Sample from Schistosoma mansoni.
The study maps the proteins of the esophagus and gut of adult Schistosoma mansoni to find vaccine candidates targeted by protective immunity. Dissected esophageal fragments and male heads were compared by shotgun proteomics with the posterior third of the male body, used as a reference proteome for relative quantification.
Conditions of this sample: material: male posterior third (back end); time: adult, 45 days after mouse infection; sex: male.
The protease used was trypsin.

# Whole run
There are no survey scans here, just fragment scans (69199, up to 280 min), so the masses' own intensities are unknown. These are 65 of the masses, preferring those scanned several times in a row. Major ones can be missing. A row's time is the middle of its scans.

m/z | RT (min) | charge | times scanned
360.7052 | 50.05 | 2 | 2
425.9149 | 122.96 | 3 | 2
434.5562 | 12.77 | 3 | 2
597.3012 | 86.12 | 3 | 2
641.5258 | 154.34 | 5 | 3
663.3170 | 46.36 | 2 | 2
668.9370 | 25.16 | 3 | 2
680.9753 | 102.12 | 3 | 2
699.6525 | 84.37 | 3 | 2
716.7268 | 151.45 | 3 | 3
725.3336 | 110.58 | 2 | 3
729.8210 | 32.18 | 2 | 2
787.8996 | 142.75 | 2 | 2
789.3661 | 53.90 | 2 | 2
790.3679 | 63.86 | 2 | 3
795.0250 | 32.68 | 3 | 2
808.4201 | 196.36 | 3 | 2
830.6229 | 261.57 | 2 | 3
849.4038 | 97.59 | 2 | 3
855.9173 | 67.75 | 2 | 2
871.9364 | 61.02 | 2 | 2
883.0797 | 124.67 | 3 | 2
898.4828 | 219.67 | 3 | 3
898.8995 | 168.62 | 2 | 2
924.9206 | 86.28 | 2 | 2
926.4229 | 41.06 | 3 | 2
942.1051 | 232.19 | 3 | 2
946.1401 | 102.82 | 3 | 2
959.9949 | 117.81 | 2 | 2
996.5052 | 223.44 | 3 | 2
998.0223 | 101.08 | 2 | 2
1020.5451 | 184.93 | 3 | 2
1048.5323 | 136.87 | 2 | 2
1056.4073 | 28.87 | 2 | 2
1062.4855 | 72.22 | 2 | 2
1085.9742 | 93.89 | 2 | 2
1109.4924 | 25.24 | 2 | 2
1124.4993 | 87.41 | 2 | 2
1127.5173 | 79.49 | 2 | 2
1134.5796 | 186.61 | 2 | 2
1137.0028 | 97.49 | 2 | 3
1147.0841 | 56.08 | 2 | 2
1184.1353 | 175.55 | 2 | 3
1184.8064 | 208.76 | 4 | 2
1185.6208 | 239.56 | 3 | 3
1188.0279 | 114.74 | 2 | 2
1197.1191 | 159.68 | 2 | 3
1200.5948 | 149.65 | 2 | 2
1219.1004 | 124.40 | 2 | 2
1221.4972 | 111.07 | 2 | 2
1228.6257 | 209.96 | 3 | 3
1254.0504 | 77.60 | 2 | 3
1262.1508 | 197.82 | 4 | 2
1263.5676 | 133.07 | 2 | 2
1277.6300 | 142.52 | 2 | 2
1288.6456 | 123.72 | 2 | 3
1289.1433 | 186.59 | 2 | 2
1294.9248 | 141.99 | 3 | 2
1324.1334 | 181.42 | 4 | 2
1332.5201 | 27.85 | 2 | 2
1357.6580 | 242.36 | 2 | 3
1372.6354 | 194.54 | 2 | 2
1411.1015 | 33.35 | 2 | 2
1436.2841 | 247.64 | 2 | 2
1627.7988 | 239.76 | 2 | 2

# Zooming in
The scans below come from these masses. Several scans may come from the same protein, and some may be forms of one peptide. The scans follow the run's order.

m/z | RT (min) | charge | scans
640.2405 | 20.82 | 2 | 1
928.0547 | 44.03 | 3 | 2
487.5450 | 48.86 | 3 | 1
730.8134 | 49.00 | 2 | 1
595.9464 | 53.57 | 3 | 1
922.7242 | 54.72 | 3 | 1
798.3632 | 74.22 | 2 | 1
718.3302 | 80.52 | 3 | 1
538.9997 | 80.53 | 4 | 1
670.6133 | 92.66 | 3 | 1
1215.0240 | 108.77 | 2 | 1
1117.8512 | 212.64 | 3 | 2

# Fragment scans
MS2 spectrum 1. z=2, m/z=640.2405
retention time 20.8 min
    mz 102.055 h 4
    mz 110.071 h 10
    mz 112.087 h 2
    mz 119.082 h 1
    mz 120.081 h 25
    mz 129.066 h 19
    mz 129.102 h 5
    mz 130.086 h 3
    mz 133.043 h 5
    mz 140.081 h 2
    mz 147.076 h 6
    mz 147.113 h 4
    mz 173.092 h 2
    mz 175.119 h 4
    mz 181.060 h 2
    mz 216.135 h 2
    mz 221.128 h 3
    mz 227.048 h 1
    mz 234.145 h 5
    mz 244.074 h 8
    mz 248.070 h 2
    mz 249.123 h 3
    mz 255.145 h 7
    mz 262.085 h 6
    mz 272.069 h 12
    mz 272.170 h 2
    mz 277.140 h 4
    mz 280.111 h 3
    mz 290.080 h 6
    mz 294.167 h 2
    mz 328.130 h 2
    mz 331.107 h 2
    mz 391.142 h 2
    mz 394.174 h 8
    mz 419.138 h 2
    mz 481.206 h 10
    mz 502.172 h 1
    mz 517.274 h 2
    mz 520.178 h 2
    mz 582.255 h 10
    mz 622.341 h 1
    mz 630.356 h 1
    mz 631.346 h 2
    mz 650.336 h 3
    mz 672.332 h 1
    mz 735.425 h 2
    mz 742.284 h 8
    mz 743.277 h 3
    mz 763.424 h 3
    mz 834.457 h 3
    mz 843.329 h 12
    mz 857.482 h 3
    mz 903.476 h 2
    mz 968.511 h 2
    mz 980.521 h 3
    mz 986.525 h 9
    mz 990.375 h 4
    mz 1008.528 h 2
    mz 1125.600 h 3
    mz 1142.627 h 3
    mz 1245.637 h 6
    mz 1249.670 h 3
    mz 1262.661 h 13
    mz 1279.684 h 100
Explained peaks: y1 +K = 147.113, y2 +S = 234.145, y3 +C(+57.02) = 394.174, y4 +S = 481.206, y5 +T = 582.255, y6 +C(+57.02) = 742.284, y7 +T = 843.329, b2 +EC(+57.02) = 290.080, y1-H2O = 129.102, y1-NH3 = 130.086, y2-H2O = 216.135, b2-H2O = 272.069, b3-H2O = 419.138, a1 = 102.055, a2 = 262.085, imm. F = 120.081, imm. C(cam) = 133.043
Interpretation: EC(+57.02)FTC(+57.02)TSC(+57.02)SK (high)
From: LIMPETin (B1AAM6)
Probably mixed in: HRENLLASSPR [z=2] - y1 = 175.119, y2 = 272.170, b2 = 294.167, y5 = 517.274, y6 = 630.356, b5 = 650.336, b6 = 763.424, b7 = 834.457, y8 = 857.482, y9 = 986.525, y10 = 1142.627

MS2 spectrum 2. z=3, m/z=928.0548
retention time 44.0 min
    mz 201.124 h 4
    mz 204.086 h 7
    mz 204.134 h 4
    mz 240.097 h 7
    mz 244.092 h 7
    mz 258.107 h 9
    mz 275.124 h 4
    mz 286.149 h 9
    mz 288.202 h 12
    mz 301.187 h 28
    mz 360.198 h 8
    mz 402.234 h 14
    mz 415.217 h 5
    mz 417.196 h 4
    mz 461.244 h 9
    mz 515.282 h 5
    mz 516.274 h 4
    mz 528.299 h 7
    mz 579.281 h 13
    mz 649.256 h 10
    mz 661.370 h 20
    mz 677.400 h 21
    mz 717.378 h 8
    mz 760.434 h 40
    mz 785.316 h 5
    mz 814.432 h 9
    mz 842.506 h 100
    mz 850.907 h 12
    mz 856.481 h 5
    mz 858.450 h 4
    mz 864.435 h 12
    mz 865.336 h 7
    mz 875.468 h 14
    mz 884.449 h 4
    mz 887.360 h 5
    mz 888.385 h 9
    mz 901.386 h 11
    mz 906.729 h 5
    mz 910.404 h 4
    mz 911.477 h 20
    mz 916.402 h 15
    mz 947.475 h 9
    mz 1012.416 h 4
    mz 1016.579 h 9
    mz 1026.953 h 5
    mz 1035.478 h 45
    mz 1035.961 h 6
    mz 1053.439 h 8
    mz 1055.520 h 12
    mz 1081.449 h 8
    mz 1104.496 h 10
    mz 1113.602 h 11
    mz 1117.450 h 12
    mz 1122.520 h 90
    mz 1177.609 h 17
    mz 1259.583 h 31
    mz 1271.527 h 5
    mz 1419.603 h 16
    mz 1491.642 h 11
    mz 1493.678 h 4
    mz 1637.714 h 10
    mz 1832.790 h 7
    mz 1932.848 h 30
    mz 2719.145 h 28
Explained peaks: y3 +GQR = 360.198, y4 +T = 461.244, y6 +SL = 661.370, y7 +V = 760.434, y8 +D = 875.468, y9 +C(+57.02) = 1035.478, y10 +S = 1122.520, y11 +H = 1259.583, y12 +C(+57.02) = 1419.603, y14 +FA = 1637.714, y16²⁺ +GH = 916.402, y17 +T = 1932.848, y2-NH3 = 286.149, y10-H2O = 1104.496, y18-NH3²⁺ = 1026.953, b5-CH4SO = 649.256, b7-CH4SO = 887.360, b9-CH4SO = 1081.449, b14-H2O²⁺ = 865.336, internal SL = 201.124, internal EQ-H2O = 240.097, internal EQ = 258.107, internal HH = 275.124, internal DVSL = 415.217
Interpretation: (+42.01)-M(+15.99)EQEHHTGHFAC(+57.02)HSC(+57.02)DVSLTGQR (high)
From: LIMPETin (B1AAM6)

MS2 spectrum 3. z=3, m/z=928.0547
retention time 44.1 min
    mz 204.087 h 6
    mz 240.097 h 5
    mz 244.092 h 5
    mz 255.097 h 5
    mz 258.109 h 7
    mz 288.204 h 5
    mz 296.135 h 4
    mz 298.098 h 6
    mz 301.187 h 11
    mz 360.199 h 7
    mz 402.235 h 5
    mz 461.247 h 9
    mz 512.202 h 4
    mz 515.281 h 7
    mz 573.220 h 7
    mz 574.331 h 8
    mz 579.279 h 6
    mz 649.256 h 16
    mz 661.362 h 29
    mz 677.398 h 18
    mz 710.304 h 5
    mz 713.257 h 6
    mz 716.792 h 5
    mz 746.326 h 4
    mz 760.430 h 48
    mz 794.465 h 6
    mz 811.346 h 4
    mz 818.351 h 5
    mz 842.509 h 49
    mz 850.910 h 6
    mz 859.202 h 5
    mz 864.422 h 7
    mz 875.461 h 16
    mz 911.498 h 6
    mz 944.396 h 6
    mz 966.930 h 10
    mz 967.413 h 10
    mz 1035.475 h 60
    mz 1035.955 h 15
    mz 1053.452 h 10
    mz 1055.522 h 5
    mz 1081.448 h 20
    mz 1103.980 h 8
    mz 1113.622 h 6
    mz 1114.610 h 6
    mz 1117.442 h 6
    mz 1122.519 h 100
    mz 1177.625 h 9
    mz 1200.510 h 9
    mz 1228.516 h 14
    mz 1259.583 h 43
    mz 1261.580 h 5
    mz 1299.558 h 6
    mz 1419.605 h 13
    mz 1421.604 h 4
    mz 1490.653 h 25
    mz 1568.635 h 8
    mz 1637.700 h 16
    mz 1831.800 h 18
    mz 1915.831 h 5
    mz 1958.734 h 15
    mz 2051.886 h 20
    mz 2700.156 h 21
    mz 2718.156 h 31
Same precursor as scan 2 and at about the same time. Shared peaks include that scan's y6, y7, y8, y9, y10, y11, y12 and y14.
Explained peaks: y3 +GQR = 360.199, y4 +T = 461.247, y5 +L = 574.331, y6 +S = 661.362, y7 +V = 760.430, y8 +D = 875.461, y9 +C(+57.02) = 1035.475, y10 +S = 1122.519, y11 +H = 1259.583, y12 +C(+57.02) = 1419.605, y12²⁺ = 710.304, y13 +A = 1490.653, y14 +F = 1637.700, y16 +GH = 1831.800, y17²⁺ +T = 966.930, y19²⁺ +HH = 1103.980, b5 = 713.257, b9²⁺ = 573.220, y17-NH3 = 1915.831, y18-H2O = 2051.886, b2-CH4SO = 255.097, b5-CH4SO = 649.256, b9-CH4SO = 1081.448, b10-CH4SO = 1228.516, b16-CH4SO = 1958.734, internal EQ-H2O = 240.097, internal EQ = 258.109, internal HTG = 296.135, internal C(+57.02)H = 298.098
Interpretation: (+42.01)-M(+15.99)EQEHHTGHFAC(+57.02)HSC(+57.02)DVSLTGQR (high)
From: LIMPETin (B1AAM6)

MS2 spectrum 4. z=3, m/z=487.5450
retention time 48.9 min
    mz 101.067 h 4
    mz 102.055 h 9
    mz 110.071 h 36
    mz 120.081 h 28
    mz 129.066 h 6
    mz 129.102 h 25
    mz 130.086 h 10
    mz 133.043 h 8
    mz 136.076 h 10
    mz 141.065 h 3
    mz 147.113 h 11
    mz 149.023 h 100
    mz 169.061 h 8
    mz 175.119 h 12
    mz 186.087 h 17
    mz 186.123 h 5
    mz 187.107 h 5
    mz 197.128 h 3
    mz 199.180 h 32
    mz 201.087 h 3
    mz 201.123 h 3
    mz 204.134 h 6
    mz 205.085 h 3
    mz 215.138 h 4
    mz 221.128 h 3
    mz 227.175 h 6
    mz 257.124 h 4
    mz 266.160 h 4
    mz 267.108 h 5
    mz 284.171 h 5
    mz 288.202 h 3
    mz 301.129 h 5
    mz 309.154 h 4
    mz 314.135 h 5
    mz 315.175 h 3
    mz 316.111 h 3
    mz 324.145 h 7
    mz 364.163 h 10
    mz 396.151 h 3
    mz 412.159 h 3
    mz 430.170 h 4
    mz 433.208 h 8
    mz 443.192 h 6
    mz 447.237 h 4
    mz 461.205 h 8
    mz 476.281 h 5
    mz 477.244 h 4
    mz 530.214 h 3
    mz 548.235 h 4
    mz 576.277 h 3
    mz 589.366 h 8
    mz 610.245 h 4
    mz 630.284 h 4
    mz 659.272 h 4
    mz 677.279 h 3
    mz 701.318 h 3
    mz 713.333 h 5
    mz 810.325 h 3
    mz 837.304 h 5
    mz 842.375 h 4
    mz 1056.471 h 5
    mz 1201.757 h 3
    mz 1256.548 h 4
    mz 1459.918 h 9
Explained peaks: y1 +K = 147.113, y2 +G = 204.134, y3 +C(+57.02) = 364.163, y4 +L = 477.244, b2 +HW = 324.145, b3 +H = 461.205, b4 +S = 548.235, b5 +E = 677.279, b6 +C(+57.02) = 837.304, y1-H2O = 129.102, y1-NH3 = 130.086, y2-H2O = 186.123, y2-NH3 = 187.107, b3-H2O = 443.192, b5-H2O = 659.272, a3 = 433.208, imm. E = 102.055, imm. H = 110.071, imm. F = 120.081, imm. C(cam) = 133.043
Interpretation: HWHSEC(+57.02)FLC(+57.02)GK (high)
From: LIMPETin (B1AAM6)

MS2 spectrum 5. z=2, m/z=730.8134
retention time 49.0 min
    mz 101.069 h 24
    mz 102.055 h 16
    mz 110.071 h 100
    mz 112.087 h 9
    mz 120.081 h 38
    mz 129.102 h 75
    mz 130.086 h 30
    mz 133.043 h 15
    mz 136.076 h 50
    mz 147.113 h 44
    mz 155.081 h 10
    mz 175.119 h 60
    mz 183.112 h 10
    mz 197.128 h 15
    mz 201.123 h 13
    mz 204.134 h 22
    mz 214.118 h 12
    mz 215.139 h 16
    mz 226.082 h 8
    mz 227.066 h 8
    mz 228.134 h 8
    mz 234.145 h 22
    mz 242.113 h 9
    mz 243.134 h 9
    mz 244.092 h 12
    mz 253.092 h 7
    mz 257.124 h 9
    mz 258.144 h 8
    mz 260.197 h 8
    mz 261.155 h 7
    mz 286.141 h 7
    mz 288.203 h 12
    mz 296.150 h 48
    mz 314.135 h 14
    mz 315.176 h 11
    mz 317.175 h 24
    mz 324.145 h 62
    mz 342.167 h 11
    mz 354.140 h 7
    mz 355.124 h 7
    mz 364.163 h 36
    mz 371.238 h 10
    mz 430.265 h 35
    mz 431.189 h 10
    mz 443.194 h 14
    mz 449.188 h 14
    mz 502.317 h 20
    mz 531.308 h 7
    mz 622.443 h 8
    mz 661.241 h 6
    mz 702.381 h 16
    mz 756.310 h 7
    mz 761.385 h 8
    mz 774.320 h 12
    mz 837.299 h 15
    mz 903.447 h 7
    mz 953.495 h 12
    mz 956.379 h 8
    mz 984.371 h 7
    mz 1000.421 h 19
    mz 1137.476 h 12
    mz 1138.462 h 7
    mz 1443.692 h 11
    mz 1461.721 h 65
The same neutral mass as scan 4, at another charge and at about the same time. The peaks in common include scan 4's b2, b6, y1, y2 and y3.
Explained peaks: y1 +K = 147.113, y2 +G = 204.134, y3 +C(+57.02) = 364.163, y8 = 1000.421, y9 +H = 1137.476, b2 +HW = 324.145, b6 = 837.299, b7 +F = 984.371, y1-H2O = 129.102, y1-NH3 = 130.086, b3-H2O = 443.194, a2 = 296.150, a7 = 956.379, internal HSE = 354.140, imm. E = 102.055, imm. H = 110.071, imm. F = 120.081, imm. C(cam) = 133.043
Interpretation: HWHSEC(+57.02)FLC(+57.02)GK (high)
From: LIMPETin (B1AAM6)

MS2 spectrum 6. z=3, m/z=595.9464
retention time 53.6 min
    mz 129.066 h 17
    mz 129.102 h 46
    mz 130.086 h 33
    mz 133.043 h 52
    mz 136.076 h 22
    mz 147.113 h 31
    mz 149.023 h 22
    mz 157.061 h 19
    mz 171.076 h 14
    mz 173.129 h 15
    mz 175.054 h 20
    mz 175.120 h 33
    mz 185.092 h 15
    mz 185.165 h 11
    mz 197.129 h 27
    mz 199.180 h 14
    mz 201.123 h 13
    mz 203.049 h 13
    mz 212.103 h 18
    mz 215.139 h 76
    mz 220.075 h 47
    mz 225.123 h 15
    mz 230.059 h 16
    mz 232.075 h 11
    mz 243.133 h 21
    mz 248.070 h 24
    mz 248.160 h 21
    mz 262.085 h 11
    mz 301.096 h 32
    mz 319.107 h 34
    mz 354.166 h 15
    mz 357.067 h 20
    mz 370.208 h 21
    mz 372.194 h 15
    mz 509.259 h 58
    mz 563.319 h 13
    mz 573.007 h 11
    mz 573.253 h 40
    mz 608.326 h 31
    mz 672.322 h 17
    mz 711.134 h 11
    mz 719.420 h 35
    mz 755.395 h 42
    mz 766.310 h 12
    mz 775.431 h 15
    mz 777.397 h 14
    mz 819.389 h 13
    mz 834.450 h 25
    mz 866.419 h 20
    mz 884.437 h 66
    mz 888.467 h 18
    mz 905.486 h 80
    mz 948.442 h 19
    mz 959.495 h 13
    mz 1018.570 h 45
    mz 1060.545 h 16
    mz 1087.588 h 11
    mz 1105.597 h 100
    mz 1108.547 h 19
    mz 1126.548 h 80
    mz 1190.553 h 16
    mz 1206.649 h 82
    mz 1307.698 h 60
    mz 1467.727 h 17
Explained peaks: y1 +K = 147.113, y2 +T = 248.160, y5 +PFA = 563.319, y6 +R = 719.420, y7 +D = 834.450, y8 +A = 905.486, y9 +L = 1018.570, y10 +S = 1105.597, y11 +T = 1206.649, y12 +T = 1307.698, y13 +C(+57.02) = 1467.727, b2 +C(+57.02)S = 248.070, b3 +A = 319.107, y1-H2O = 129.102, y1-NH3 = 130.086, y4-NH3²⁺ = 225.123, y10-H2O = 1087.588, b2-H2O = 230.059, b3-H2O = 301.096, a1 = 133.043, a2 = 220.075, internal SL-CO = 173.129, internal SL = 201.123, internal AC(+57.02) = 232.075, internal C(+57.02)T = 262.085
Interpretation: C(+57.02)SAC(+57.02)TTSLADRPFATK (high)
From: LIMPETin (B1AAM6)

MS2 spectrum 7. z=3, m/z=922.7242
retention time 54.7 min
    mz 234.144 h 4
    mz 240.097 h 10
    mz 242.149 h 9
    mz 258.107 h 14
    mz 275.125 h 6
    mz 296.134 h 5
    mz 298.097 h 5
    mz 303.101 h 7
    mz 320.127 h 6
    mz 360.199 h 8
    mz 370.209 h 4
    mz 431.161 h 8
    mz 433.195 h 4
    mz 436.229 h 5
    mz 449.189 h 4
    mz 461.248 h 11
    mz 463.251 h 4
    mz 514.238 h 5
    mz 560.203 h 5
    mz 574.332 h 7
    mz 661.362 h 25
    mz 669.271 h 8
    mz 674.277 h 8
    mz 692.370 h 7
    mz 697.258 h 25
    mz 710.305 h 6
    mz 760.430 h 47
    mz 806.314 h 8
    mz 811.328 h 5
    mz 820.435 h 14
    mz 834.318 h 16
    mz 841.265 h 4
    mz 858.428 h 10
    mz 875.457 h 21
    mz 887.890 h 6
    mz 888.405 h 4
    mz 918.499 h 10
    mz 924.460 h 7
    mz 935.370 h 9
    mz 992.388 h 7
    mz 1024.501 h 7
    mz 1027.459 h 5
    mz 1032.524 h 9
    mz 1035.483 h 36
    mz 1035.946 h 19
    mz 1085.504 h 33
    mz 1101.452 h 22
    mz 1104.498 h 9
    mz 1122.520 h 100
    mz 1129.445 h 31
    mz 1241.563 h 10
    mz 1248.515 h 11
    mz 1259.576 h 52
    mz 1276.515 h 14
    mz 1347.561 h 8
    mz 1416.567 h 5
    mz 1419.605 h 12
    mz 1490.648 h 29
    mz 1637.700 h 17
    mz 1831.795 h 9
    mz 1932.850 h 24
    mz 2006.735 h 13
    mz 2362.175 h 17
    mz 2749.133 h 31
Compared with scan 3, the neutral mass is about 15.99 Da lighter. The peaks in common include that scan's y9, y10, y11, y12, y12²⁺, y13, y14 and y16. Shifted by that mass: that scan's b5 to 697.258.
Explained peaks: y3 +GQR = 360.199, y4 +T = 461.248, y5 +L = 574.332, y6 +S = 661.362, y7 +V = 760.430, y8 +D = 875.457, y9 +C(+57.02) = 1035.483, y10 +S = 1122.520, y11 +H = 1259.576, y12 +C(+57.02) = 1419.605, y12²⁺ = 710.305, y13 +A = 1490.648, y14 +F = 1637.700, y15²⁺ +H = 887.890, y16 +G = 1831.795, y17 +T = 1932.850, b2 +(+42.01)-ME = 303.101, b3 +Q = 431.161, b4 +E = 560.203, b5 +H = 697.258, b6 +H = 834.318, b7 +T = 935.370, b8 +G = 992.388, b9 +H = 1129.445, b10 +F = 1276.515, b11 +A = 1347.561, b11²⁺ = 674.277, b16 = 2006.735, y8-NH3 = 858.428, y10-H2O = 1104.498, y11-H2O = 1241.563, a9 = 1101.452, a10 = 1248.515, internal EQ-H2O = 240.097, internal EQ = 258.107, internal HH = 275.125, internal HTG = 296.134, internal C(+57.02)H = 298.097, internal HHTG = 433.195
Interpretation: (+42.01)-MEQEHHTGHFAC(+57.02)HSC(+57.02)DVSLTGQR (high)
From: LIMPETin (B1AAM6)

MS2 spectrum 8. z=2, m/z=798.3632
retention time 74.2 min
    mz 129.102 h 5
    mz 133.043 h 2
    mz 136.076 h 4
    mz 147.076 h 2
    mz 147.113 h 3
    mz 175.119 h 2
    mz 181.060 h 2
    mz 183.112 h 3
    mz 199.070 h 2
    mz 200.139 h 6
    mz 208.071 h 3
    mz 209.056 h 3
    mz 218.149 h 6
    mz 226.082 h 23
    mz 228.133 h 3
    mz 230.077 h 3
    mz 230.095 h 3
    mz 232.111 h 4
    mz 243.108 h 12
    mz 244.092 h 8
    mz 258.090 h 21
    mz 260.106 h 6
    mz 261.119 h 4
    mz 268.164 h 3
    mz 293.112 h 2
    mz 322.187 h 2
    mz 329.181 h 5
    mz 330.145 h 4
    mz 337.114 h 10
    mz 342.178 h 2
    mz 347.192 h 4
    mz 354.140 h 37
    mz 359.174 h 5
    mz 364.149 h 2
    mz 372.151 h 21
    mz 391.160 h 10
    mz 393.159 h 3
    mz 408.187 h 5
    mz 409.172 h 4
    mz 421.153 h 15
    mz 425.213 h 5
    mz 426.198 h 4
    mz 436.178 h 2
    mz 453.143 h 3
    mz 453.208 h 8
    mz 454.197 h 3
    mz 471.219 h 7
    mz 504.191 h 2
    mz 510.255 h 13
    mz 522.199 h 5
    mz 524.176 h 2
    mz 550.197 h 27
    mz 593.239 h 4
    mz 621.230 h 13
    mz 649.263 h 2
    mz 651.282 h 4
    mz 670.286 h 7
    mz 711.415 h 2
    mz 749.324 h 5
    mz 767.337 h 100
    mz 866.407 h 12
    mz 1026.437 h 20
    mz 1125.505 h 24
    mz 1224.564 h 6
Explained peaks: y1 +K = 147.113, y2 +A = 218.149, y3 +E = 347.192, y4 +Y = 510.255, y5 +C(+57.02) = 670.286, y6 +P = 767.337, y7 +V = 866.407, y8 +C(+57.02) = 1026.437, y9 +V = 1125.505, y10 +V = 1224.564, b2 +EN = 244.092, b3 +Q = 372.151, b4 +V = 471.219, y1-H2O = 129.102, y2-H2O = 200.139, y3-H2O = 329.181, y6-H2O = 749.324, b2-H2O = 226.082, b3-H2O = 354.140, b4-H2O = 453.208, b4-NH3 = 454.197, internal QV = 228.133, internal PC(+57.02)-CO = 230.095, internal VC(+57.02)-CO = 232.111, internal NQ = 243.108, internal PC(+57.02) = 258.090, internal VC(+57.02) = 260.106, internal YE = 293.112, internal NQV = 342.178, internal VVC(+57.02) = 359.174, internal YEA = 364.149, internal PC(+57.02)Y = 421.153, internal C(+57.02)YE = 453.143, internal C(+57.02)YEA = 524.176, internal PC(+57.02)YE = 550.197, internal PC(+57.02)YEA = 621.230, imm. C(cam) = 133.043, imm. Y = 136.076
Interpretation: ENQVVC(+57.02)VPC(+57.02)YEAK (high)
From: LIMPETin (B1AAM6)

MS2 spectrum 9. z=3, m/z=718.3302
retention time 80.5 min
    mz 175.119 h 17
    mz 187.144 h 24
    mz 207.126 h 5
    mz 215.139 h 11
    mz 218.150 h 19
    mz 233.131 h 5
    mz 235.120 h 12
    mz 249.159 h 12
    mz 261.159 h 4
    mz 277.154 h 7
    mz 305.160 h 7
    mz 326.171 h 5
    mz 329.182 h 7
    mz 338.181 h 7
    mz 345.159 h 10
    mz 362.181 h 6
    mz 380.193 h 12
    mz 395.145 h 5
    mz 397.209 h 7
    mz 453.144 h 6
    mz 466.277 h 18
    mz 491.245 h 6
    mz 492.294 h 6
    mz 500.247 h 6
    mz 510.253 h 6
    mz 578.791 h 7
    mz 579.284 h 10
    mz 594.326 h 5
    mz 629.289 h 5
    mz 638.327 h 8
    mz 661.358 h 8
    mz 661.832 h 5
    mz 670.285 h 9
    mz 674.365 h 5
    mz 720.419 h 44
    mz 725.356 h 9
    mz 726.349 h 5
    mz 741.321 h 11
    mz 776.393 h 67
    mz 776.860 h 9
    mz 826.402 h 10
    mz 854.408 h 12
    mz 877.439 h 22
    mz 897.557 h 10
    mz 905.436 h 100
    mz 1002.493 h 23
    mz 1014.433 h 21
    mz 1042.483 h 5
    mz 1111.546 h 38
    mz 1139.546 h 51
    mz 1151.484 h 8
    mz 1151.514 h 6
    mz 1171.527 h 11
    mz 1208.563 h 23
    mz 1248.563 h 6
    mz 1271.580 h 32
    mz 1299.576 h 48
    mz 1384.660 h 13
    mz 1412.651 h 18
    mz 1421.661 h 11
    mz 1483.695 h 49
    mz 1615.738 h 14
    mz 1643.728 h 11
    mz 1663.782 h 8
Explained peaks: y2 +AK = 218.150, y4 +YE = 510.253, y5 +C(+57.02) = 670.285, y6 +A = 741.321, y7 +L = 854.408, y8 +C(+57.02) = 1014.433, y9 +H = 1151.484, b2 +YI = 277.154, b5 +LRD = 661.358, b6 +D = 776.393, b7 +E = 905.436, b8 +P = 1002.493, b9 +H = 1139.546, b10 +C(+57.02) = 1299.576, b11 +L = 1412.651, b12 +A = 1483.695, b13 +C(+57.02) = 1643.728, y3-H2O = 329.182, a2 = 249.159, a7 = 877.439, a9 = 1111.546, a10 = 1271.580, a11 = 1384.660, a13 = 1615.738, internal PH = 235.120, internal C(+57.02)LA = 345.159, internal C(+57.02)YE = 453.144, internal LRDD = 500.247
Interpretation: YILRDDEPHC(+57.02)LAC(+57.02)YEAK (high)
From: LIMPETin (B1AAM6)

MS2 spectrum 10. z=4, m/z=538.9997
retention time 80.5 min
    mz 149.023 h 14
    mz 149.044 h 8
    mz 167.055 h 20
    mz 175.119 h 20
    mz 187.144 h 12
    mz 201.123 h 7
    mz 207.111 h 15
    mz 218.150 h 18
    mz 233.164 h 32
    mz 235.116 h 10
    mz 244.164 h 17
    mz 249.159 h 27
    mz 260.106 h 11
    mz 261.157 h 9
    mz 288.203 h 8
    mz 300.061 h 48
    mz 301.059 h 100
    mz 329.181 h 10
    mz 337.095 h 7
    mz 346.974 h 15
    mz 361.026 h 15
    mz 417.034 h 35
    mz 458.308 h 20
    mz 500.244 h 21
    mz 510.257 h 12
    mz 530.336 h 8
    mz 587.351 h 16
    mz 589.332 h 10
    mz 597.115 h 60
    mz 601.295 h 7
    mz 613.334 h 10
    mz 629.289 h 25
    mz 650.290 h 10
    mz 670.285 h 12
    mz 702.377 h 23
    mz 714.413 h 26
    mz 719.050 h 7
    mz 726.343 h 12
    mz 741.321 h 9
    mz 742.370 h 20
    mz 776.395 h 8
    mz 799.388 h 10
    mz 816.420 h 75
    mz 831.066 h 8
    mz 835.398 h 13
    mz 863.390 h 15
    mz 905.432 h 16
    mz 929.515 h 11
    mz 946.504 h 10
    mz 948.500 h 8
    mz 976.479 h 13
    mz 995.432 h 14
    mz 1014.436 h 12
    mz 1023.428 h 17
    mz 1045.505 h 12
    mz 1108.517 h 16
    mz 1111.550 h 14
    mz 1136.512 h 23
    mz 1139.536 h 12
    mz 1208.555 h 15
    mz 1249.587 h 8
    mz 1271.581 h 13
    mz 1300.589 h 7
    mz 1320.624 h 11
Same neutral mass as scan 9, at another charge and at about the same time. Recurring here: scan 9's b6, b7, b9, y2, y4, y5, y6 and y8.
Explained peaks: y2 +AK = 218.150, y4 +YE = 510.257, y5 +C(+57.02) = 670.285, y6 +A = 741.321, y8 +C(+57.02)L = 1014.436, b6 = 776.395, b7 +E = 905.432, b9 +PH = 1139.536, b10²⁺ +C(+57.02) = 650.290, y2-NH3 = 201.123, y3-H2O = 329.181, b16-NH3²⁺ = 995.432, a2 = 249.159, a9 = 1111.550
Interpretation: YILRDDEPHC(+57.02)LAC(+57.02)YEAK (fairly high)
From: LIMPETin (B1AAM6)

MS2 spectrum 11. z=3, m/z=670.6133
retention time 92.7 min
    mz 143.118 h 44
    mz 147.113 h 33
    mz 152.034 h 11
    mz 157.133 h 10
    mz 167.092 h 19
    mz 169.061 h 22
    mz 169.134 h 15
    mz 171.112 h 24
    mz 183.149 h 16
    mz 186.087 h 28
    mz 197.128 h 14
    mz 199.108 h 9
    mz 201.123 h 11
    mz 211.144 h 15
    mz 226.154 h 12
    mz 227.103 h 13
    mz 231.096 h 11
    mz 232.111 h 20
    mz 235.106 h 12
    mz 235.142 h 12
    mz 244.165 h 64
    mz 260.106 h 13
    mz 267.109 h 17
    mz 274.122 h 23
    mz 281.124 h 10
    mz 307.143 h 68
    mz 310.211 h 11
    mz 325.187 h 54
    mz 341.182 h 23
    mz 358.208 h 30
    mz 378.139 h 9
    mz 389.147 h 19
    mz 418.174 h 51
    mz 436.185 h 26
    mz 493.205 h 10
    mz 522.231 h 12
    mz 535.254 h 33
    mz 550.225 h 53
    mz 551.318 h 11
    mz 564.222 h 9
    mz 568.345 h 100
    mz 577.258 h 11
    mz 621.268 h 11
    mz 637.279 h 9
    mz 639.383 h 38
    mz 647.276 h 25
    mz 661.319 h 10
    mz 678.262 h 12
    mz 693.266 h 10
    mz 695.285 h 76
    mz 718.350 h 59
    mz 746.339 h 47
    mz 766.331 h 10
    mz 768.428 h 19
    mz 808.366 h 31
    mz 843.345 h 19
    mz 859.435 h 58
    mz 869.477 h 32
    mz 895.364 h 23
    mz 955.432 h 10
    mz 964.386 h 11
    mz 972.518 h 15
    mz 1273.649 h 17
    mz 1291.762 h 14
Explained peaks: y1 +K = 147.113, y2 +C(+57.02) = 307.143, y3 +E = 436.185, y4 +V = 535.254, y5 +C(+57.02) = 695.285, y6 +L = 808.366, y7 +F = 955.432, b2 +GQ = 186.087, b5 +QWH = 637.279, b6 +E = 766.331, b7 +E = 895.364, y3-H2O = 418.174, y5-NH3 = 678.262, b2-NH3 = 169.061, b13-H2O²⁺ = 843.345, internal C(+57.02)VE = 389.147
Interpretation: GQQWHEEC(+57.02)FLC(+57.02)VEC(+57.02)K (high)
From: LIMPETin (B1AAM6)

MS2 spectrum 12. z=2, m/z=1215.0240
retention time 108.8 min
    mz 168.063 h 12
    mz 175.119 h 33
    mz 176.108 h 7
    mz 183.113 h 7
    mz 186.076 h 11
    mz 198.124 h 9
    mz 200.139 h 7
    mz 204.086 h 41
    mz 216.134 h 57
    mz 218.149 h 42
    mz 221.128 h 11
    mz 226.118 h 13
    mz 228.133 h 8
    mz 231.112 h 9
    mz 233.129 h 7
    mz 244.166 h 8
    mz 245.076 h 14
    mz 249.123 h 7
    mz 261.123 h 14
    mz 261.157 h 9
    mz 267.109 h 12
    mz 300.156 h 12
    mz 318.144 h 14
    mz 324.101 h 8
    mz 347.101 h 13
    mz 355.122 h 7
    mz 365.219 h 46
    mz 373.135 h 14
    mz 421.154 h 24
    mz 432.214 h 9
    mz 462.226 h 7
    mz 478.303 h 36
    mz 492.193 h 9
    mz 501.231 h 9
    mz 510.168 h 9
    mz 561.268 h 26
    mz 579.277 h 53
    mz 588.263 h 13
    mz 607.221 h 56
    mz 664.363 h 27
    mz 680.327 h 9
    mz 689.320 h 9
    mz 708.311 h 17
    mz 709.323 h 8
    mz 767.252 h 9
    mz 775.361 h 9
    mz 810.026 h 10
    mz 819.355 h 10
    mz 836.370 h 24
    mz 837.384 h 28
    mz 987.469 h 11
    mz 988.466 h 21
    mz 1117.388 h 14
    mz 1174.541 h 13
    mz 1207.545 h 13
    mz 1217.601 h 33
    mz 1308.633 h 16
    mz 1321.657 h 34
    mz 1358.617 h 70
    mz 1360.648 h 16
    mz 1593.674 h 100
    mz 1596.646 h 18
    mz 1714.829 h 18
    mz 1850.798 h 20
Explained peaks: y2 +AK = 218.149, y3 +F = 365.219, y4 +L = 478.303, y6 +GE = 664.363, y8 +C(+57.02)Y = 987.469, y13 = 1593.674, y15 +EQ = 1850.798, b2 +FT = 249.123, b5 +SKD = 579.277, b6 +E = 708.311, b7 +Q = 836.370, y2-H2O = 200.139, b2-H2O = 231.112, b3-H2O = 318.144, b5-H2O = 561.268, b7-NH3 = 819.355, a2 = 221.128, a6 = 680.327, internal GEL = 300.156, internal C(+57.02)AD = 347.101, internal DEQ-H2O = 355.122, internal DEQ = 373.135, internal PYC(+57.02) = 421.154, internal PYC(+57.02)A = 492.193, internal KDEQ = 501.231, internal YC(+57.02)AD = 510.168, internal PYC(+57.02)AD = 607.221, internal PYC(+57.02)ADC(+57.02) = 767.252
Interpretation: FTSKDEQPYC(+57.02)ADC(+57.02)YGELFAK (fairly high)
From: LIMPETin (B1AAM6)

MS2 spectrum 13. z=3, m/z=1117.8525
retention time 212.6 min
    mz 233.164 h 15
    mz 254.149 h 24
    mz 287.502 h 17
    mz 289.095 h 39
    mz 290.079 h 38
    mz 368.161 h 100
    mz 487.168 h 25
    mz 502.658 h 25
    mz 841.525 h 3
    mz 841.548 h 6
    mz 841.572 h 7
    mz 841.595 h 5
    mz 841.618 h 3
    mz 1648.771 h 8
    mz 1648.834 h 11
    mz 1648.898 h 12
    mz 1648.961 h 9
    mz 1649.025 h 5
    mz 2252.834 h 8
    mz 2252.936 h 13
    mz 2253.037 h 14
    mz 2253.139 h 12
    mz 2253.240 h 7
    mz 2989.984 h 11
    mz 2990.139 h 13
Explained peaks: nothing assigned
Interpretation: unknown

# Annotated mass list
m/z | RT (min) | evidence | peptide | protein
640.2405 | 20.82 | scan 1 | EC(+57.02)FTC(+57.02)TSC(+57.02)SK | LIMPETin (B1AAM6)
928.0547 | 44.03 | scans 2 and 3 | (+42.01)-M(+15.99)EQEHHTGHFAC(+57.02)HSC(+57.02)DVSLTGQR | LIMPETin (B1AAM6)
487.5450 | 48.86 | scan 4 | HWHSEC(+57.02)FLC(+57.02)GK | LIMPETin (B1AAM6)
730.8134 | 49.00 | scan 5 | HWHSEC(+57.02)FLC(+57.02)GK | LIMPETin (B1AAM6)
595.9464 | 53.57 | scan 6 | C(+57.02)SAC(+57.02)TTSLADRPFATK | LIMPETin (B1AAM6)
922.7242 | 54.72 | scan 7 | (+42.01)-MEQEHHTGHFAC(+57.02)HSC(+57.02)DVSLTGQR | LIMPETin (B1AAM6)
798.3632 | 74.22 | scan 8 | ENQVVC(+57.02)VPC(+57.02)YEAK | LIMPETin (B1AAM6)
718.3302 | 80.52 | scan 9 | YILRDDEPHC(+57.02)LAC(+57.02)YEAK | LIMPETin (B1AAM6)
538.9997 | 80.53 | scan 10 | YILRDDEPHC(+57.02)LAC(+57.02)YEAK | LIMPETin (B1AAM6)
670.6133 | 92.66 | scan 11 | GQQWHEEC(+57.02)FLC(+57.02)VEC(+57.02)K | LIMPETin (B1AAM6)
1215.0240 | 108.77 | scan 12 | FTSKDEQPYC(+57.02)ADC(+57.02)YGELFAK | LIMPETin (B1AAM6)
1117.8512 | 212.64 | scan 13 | unassigned | -

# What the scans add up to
- Scans 1, 2, 3, 4, 5, 6, 7, 8, 9, 10, 11 and 12: 8 peptides of LIMPETin (B1AAM6). These scans cover residues 275-314, 347-362, 398-412, 424-436, 463-472, 479-498 and 522-532 of its 556 residues.